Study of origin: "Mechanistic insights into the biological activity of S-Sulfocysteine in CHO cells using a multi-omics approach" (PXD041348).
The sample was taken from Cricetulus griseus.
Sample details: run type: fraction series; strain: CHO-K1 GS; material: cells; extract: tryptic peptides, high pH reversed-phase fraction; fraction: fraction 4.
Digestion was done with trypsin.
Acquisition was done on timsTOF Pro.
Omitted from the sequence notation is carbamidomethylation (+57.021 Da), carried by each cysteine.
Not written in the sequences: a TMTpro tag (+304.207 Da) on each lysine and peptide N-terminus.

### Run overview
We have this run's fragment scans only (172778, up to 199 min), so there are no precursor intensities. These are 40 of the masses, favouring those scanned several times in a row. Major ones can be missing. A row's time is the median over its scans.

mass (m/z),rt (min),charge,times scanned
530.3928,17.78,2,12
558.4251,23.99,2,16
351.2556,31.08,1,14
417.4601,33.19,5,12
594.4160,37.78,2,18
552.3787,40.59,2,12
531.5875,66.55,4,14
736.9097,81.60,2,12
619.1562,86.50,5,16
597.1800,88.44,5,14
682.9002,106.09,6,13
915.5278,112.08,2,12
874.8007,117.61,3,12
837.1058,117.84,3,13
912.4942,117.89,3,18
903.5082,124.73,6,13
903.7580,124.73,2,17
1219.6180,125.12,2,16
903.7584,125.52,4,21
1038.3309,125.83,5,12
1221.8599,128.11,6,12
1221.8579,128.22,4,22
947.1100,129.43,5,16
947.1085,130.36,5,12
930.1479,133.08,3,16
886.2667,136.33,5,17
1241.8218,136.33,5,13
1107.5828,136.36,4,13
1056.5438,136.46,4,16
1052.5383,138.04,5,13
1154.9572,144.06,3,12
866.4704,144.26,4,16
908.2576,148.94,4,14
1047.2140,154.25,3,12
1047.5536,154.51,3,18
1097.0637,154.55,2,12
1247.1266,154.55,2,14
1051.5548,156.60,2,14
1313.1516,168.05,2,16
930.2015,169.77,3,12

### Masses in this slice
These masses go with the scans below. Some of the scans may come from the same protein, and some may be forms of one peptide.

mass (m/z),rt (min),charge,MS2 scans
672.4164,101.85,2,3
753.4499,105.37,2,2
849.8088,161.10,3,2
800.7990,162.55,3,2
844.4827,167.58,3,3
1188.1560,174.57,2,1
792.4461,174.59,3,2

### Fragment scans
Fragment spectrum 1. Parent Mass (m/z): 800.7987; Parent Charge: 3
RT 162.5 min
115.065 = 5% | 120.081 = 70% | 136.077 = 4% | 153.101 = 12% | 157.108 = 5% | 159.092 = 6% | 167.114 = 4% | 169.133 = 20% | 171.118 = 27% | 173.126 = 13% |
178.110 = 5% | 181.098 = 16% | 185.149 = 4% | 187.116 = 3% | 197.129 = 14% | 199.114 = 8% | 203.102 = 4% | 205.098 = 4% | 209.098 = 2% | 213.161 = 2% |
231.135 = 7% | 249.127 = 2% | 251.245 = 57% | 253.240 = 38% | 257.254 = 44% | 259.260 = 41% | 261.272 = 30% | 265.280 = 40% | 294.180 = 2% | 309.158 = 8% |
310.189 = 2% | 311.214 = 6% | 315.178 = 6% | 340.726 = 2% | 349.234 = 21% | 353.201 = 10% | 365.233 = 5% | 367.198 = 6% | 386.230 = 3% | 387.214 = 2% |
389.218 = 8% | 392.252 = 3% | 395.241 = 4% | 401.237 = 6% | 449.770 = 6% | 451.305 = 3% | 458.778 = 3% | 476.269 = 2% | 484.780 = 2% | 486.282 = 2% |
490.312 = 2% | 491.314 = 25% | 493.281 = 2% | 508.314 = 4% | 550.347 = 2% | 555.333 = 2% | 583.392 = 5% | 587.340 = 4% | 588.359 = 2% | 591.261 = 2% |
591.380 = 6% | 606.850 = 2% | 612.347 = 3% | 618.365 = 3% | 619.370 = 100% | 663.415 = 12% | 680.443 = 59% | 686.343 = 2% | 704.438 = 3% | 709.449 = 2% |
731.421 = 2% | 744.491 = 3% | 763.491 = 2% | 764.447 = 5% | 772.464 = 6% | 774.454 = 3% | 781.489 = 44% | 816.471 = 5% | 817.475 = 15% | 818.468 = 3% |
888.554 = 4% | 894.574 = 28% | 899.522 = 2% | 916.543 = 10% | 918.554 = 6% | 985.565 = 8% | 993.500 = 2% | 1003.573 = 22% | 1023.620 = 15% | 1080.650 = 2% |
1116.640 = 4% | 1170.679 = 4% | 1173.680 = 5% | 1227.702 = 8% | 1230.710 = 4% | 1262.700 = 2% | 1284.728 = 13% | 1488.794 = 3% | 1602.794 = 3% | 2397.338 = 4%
Ranking:
1) SVQPTVSLGGFEITPPVVLR (very strong, 99%)
From: Nucleophosmin (LOC100761791, A0A8C2LDB4)
Assignments:
m/z 120.081: immonium F
m/z 157.108: y1-H2O
m/z 169.133: internal PV-CO
m/z 197.129: internal PV
m/z 205.098: internal GF
m/z 213.161: internal VL
m/z 294.180: internal PPV
m/z 340.726: y6^2
m/z 392.252: b1
m/z 401.237: internal TVSL
m/z 491.314: b2
m/z 583.392: y5
m/z 591.380: a3
m/z 619.370: b3
m/z 663.415: y6-NH3
m/z 680.443: y6
m/z 763.491: y7-H2O
m/z 781.489: y7
m/z 817.475: b5
m/z 894.574: y8
m/z 899.522: b6-NH3
m/z 916.543: b6
m/z 985.565: b7-H2O
m/z 1003.573: b7
m/z 1023.620: y9
m/z 1170.679: y10
m/z 1173.680: b9
m/z 1227.702: y11
m/z 1230.710: b10
m/z 1284.728: y12
m/z 1488.794: b12-H2O

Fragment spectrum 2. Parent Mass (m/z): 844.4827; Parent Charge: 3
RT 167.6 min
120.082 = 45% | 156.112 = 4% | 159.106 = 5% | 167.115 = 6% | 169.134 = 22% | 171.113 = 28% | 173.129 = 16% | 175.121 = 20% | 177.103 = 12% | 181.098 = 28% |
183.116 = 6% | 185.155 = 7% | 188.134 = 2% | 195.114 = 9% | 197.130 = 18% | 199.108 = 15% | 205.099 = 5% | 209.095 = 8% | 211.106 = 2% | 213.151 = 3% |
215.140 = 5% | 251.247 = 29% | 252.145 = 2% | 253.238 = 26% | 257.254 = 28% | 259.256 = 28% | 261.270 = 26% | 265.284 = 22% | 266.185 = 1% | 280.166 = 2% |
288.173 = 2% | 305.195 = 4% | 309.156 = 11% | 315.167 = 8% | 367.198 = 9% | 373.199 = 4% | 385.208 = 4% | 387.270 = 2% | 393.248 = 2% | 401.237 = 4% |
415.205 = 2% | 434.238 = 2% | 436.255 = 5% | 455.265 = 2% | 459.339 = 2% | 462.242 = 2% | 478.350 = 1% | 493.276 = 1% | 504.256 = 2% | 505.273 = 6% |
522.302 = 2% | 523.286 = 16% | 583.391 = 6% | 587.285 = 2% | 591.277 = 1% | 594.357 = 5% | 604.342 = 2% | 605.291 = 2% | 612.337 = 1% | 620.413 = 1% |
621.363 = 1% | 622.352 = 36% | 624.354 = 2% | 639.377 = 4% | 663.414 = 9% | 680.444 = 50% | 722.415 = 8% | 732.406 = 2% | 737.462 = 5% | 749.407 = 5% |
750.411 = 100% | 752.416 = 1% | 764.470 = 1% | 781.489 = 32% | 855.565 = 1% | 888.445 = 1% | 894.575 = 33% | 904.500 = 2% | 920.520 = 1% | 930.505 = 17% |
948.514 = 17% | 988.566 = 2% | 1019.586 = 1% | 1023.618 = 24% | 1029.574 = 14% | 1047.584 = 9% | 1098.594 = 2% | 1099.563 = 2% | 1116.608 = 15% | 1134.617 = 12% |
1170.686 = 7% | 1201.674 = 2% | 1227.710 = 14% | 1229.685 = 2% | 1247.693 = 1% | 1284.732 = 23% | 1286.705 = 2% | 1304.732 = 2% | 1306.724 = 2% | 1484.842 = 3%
Relative to scan 1, this peptide measures about 131.05 Da heavier. The peaks in common include scan 1's y5, y6, y7, y8, y9, y10, y11 and y12. Moved by the same mass: that scan's b2 to 622.352 (b3 here), b3 to 750.411 (b4 here), b5 to 948.514 (b6 here), b6 to 1047.584 (b7 here), b7 to 1134.617 (b8 here).
Ranking:
1) MSVQPTVSLGGFEITPPVVLR (very strong, 99%)
From: Nucleophosmin (LOC100761791, A0A8C2LDB4)
Assignments:
m/z 120.082: immonium F
m/z 169.134: internal PV-CO
m/z 171.113: internal LG
m/z 175.121: y1
m/z 177.103: internal GF-CO
m/z 181.098: internal PT-H2O
m/z 195.114: internal PP
m/z 197.130: internal PV
m/z 199.108: internal PT
m/z 205.099: internal GF
m/z 215.140: internal IT
m/z 315.167: internal SVQ
m/z 385.208: internal PTVS
m/z 387.270: y3
m/z 393.248: internal PPVV
m/z 401.237: internal TVSL
m/z 436.255: b1
m/z 505.273: b2-H2O
m/z 523.286: b2
m/z 583.391: y5
m/z 594.357: a3
m/z 604.342: b3-H2O
m/z 622.352: b3
m/z 663.414: y6-NH3
m/z 680.444: y6
m/z 722.415: a4
m/z 732.406: b4-H2O
m/z 750.411: b4
m/z 764.470: y7-NH3
m/z 781.489: y7
m/z 894.575: y8
m/z 920.520: a6
m/z 930.505: b6-H2O
m/z 948.514: b6
m/z 1019.586: a7
m/z 1023.618: y9
m/z 1029.574: b7-H2O
m/z 1047.584: b7
m/z 1116.608: b8-H2O
m/z 1134.617: b8
m/z 1170.686: y10
m/z 1227.710: y11
m/z 1229.685: b9-H2O
m/z 1247.693: b9
m/z 1284.732: y12
m/z 1286.705: b10-H2O
m/z 1304.732: b10
m/z 1484.842: y14

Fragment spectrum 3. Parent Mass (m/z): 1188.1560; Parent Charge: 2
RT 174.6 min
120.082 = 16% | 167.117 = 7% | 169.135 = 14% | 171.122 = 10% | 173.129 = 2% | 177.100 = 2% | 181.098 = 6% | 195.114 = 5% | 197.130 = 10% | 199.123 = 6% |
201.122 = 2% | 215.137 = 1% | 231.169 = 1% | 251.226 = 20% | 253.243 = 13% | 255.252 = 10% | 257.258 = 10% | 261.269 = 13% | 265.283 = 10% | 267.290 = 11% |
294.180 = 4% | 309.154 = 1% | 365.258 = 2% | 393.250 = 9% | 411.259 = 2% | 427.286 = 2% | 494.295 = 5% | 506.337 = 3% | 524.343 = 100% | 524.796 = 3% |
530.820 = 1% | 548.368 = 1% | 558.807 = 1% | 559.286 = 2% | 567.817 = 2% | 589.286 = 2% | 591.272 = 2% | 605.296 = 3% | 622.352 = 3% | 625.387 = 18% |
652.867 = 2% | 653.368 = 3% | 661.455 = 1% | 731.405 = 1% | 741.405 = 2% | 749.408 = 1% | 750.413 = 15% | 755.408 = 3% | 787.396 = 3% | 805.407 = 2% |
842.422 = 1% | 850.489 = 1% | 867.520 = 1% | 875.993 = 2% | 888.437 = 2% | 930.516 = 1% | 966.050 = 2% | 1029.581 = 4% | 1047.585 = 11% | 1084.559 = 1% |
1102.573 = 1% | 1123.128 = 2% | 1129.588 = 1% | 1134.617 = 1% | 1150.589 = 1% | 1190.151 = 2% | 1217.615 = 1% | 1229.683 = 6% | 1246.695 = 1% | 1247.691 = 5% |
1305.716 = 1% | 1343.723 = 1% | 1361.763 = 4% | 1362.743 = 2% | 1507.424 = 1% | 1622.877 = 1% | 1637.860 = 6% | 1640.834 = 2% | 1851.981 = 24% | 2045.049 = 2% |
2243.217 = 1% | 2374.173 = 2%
Relative to scan 2, the neutral mass is about 156.13 Da lighter. Shared peaks include scan 2's b3, b4, b7, b8 and b9.
Ranking:
1) MSVQPTVSLGGFEITPPVVL (very strong, 99%)
From: Nucleophosmin (LOC100761791, A0A8C2LDB4)
Assignments:
m/z 120.082: immonium F
m/z 167.117: internal PP-CO
m/z 169.135: internal PV-CO
m/z 173.129: internal TV-CO
m/z 195.114: internal PP
m/z 197.130: internal PV
m/z 201.122: internal TV
m/z 215.137: internal IT
m/z 231.169: y2
m/z 294.180: internal PPV
m/z 393.250: internal PPVV
m/z 427.286: y4
m/z 524.343: y5
m/z 622.352: b3
m/z 625.387: y6
m/z 750.413: b4
m/z 867.520: y8
m/z 930.516: b6-H2O
m/z 1029.581: b7-H2O
m/z 1047.585: b7
m/z 1134.617: b8
m/z 1229.683: b9-H2O
m/z 1247.691: b9
m/z 1343.723: b11-H2O
m/z 1361.763: b11
m/z 1637.860: b13
m/z 1851.981: b15

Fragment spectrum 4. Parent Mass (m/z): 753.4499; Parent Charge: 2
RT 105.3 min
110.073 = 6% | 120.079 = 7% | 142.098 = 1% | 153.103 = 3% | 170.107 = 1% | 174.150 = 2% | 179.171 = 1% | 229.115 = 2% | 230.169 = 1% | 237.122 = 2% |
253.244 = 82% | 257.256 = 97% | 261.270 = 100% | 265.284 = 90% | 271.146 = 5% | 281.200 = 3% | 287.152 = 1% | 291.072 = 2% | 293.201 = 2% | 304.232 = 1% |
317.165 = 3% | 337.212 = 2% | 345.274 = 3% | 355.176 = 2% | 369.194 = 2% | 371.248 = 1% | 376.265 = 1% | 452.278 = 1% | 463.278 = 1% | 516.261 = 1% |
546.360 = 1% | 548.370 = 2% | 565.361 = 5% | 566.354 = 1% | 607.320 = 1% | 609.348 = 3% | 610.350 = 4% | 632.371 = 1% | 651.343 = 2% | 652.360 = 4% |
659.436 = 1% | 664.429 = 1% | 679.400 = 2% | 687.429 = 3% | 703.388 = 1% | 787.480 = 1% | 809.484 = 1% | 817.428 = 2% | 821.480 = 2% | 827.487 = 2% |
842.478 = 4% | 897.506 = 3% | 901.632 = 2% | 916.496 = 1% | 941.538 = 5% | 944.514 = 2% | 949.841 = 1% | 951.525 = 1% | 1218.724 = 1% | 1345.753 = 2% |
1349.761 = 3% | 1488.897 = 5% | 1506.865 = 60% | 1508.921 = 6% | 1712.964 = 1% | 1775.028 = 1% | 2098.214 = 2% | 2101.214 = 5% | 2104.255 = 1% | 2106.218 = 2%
Ranking:
1) FINYVKN (moderate, 80%)
From: Nucleophosmin (LOC100761791, A0A8C2LDB4), if the peptide is right
Assignments:
m/z 120.079: immonium F
m/z 452.278: b1
m/z 565.361: b2
m/z 664.429: y3
m/z 679.400: b3
m/z 687.429: b6^2
m/z 809.484: y4-H2O
m/z 827.487: y4
m/z 842.478: b4
m/z 941.538: b5

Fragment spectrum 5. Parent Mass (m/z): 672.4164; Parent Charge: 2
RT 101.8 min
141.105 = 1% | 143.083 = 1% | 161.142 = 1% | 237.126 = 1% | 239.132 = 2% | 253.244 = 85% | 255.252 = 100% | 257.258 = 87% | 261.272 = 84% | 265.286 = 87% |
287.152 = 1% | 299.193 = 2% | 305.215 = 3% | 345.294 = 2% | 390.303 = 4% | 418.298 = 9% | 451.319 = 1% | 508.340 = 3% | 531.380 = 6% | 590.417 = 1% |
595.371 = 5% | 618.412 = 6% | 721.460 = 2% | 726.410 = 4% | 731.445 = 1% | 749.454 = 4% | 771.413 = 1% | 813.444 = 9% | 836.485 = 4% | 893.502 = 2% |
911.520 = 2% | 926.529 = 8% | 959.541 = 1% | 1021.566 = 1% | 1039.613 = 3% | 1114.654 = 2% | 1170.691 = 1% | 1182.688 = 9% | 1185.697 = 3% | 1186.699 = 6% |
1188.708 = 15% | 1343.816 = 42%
Ranking:
1) LLSMSGK (strong, 90%)
From: Nucleophosmin (LOC100761791, A0A8C2LDB4)
Assignments:
m/z 305.215: intact tag
m/z 390.303: a1
m/z 418.298: b1
m/z 451.319: y1
m/z 508.340: y2
m/z 531.380: b2
m/z 590.417: a3
m/z 595.371: y3
m/z 618.412: b3
m/z 721.460: a4
m/z 726.410: y4
m/z 731.445: b4-H2O
m/z 749.454: b4
m/z 813.444: y5
m/z 836.485: b5
m/z 893.502: b6
m/z 926.529: y6
m/z 1343.816: p

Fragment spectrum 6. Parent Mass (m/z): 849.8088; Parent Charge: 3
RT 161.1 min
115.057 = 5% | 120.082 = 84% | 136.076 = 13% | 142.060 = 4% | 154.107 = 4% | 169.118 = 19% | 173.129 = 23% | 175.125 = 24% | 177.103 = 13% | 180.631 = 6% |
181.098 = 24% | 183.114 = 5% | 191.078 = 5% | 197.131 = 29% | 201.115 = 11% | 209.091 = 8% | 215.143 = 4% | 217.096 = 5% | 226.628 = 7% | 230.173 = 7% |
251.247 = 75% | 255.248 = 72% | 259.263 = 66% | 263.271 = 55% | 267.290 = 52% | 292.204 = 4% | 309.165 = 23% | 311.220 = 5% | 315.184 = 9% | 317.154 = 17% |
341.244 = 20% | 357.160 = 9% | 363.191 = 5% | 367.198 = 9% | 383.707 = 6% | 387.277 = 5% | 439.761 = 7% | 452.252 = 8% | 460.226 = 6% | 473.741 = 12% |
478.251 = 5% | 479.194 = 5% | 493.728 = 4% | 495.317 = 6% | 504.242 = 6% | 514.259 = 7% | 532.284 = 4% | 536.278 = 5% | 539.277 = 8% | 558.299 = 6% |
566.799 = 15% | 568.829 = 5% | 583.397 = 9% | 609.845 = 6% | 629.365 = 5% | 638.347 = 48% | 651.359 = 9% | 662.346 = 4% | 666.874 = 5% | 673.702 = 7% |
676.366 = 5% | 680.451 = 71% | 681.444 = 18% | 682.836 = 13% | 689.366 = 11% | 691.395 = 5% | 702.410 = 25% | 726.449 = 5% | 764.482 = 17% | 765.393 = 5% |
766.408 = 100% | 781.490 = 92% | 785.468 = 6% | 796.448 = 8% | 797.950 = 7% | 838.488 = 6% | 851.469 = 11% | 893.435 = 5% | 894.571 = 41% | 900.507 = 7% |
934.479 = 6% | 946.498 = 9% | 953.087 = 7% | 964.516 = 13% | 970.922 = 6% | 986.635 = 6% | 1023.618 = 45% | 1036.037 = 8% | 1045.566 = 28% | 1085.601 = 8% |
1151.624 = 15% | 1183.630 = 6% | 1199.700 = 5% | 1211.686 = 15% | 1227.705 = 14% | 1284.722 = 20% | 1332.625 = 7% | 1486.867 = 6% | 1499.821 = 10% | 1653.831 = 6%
Against scan 2, the neutral mass is about 15.98 Da heavier. The peaks in common include scan 2's y3, y5, y6, y7, y8, y9, y11 and y12. Moved by the same mass: scan 2's b2 to 539.277.
Ranking:
1) M(+15.99)SVQPTVSLGGFEITPPVVLR (very strong, 99%)
From: Nucleophosmin (LOC100761791, A0A8C2LDB4)
Assignments:
m/z 120.082: immonium F
m/z 292.204: y5^2
m/z 387.277: y3
m/z 452.252: b1
m/z 539.277: b2
m/z 583.397: y5
m/z 638.347: b3
m/z 680.451: y6
m/z 702.410: b4-CH4SO
m/z 766.408: b4
m/z 781.490: y7
m/z 894.571: y8
m/z 900.507: b6-CH4SO
m/z 946.498: b6-H2O
m/z 964.516: b6
m/z 1023.618: y9
m/z 1045.566: b7-H2O
m/z 1199.700: b9-CH4SO
m/z 1227.705: y11
m/z 1284.722: y12
m/z 1653.831: b13

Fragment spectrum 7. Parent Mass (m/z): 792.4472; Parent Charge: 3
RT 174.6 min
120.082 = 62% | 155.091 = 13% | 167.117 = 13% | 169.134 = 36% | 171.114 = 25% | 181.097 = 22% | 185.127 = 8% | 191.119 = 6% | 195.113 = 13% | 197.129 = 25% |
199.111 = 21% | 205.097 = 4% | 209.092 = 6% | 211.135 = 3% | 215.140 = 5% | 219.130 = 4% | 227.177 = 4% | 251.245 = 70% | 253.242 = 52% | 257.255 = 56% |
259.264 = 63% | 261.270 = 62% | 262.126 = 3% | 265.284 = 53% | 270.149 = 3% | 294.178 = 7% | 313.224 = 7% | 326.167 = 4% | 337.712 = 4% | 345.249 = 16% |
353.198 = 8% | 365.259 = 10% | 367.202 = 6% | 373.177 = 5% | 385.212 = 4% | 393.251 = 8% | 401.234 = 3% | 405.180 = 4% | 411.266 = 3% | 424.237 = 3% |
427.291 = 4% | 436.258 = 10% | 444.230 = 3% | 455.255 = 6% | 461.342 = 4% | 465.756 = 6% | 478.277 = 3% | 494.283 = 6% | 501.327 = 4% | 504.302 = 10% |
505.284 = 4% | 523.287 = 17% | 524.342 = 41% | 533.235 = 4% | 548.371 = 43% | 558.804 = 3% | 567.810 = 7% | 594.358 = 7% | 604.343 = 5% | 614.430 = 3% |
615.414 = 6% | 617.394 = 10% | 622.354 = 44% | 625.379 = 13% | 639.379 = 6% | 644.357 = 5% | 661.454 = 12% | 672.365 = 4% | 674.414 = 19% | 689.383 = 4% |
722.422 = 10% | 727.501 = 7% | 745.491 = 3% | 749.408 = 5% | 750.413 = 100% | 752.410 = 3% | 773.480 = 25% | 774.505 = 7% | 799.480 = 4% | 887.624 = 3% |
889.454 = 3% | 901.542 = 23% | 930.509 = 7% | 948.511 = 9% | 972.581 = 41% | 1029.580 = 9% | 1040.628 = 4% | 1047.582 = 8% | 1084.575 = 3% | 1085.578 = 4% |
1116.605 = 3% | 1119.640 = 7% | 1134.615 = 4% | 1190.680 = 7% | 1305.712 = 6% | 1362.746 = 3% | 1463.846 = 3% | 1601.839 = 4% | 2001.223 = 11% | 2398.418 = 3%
Same neutral mass as scan 3, in a different charge state and at about the same time. Recurring here: scan 3's b3, b4, b7, b8, y4 and y5.
Ranking:
1) MSVQPTVSLGGFEITPPVVL (strong, 90%)
From: Nucleophosmin (LOC100761791, A0A8C2LDB4)
Assignments:
m/z 120.082: immonium F
m/z 393.251: internal PPVV
m/z 427.291: y4
m/z 436.258: b1
m/z 523.287: b2
m/z 524.342: y5
m/z 594.358: a3
m/z 604.343: b3-H2O
m/z 622.354: b3
m/z 722.422: a4
m/z 750.413: b4
m/z 930.509: b6-H2O
m/z 948.511: b6
m/z 1029.580: b7-H2O
m/z 1047.582: b7
m/z 1116.605: b8-H2O
m/z 1134.615: b8

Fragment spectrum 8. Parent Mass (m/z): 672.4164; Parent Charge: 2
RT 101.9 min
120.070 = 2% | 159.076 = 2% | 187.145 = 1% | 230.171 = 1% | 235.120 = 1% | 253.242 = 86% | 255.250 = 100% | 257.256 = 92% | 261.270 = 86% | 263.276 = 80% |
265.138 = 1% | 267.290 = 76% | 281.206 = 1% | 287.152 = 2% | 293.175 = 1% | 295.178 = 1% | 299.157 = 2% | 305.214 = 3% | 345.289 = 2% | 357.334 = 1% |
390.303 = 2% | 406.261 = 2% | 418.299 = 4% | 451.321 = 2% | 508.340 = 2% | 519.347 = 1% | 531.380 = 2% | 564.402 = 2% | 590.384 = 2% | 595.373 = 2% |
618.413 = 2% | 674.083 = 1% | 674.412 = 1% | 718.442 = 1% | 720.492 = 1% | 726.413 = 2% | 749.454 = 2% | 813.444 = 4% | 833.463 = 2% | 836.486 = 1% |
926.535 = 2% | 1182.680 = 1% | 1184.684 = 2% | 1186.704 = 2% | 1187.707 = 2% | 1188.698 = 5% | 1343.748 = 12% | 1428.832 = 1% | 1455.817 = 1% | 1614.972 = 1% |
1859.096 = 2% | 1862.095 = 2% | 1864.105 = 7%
The same precursor as scan 5 and at about the same time. Recurring here: that scan's b4, b5, y1, y2, y3, y4, y5 and y6.
Ranking:
1) LLSMSGK (strong, 90%)
From: Nucleophosmin (LOC100761791, A0A8C2LDB4)
Assignments:
m/z 305.214: intact tag
m/z 390.303: a1
m/z 418.299: b1
m/z 451.321: y1
m/z 508.340: y2
m/z 531.380: b2
m/z 595.373: y3
m/z 618.413: b3
m/z 726.413: y4
m/z 749.454: b4
m/z 813.444: y5
m/z 836.486: b5
m/z 926.535: y6

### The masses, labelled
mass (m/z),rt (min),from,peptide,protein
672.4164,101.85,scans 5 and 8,LLSMSGK,Nucleophosmin (A0A8C2LDB4)
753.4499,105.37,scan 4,FINYVKN (uncertain),"Nucleophosmin (A0A8C2LDB4), if the peptide is right"
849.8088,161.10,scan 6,M(+15.99)SVQPTVSLGGFEITPPVVLR,Nucleophosmin (A0A8C2LDB4)
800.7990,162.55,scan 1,SVQPTVSLGGFEITPPVVLR,Nucleophosmin (A0A8C2LDB4)
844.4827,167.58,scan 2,MSVQPTVSLGGFEITPPVVLR,Nucleophosmin (A0A8C2LDB4)
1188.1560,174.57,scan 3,MSVQPTVSLGGFEITPPVVL,Nucleophosmin (A0A8C2LDB4)
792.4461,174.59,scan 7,MSVQPTVSLGGFEITPPVVL,Nucleophosmin (A0A8C2LDB4)

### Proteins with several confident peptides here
- Scans 1, 2, 3, 5, 6, 7 and 8: 4 peptides of Nucleophosmin (LOC100761791, A0A8C2LDB4). These scans cover residues 81-101 and 135-141 of its 292 residues. Scan 4 may belong here too.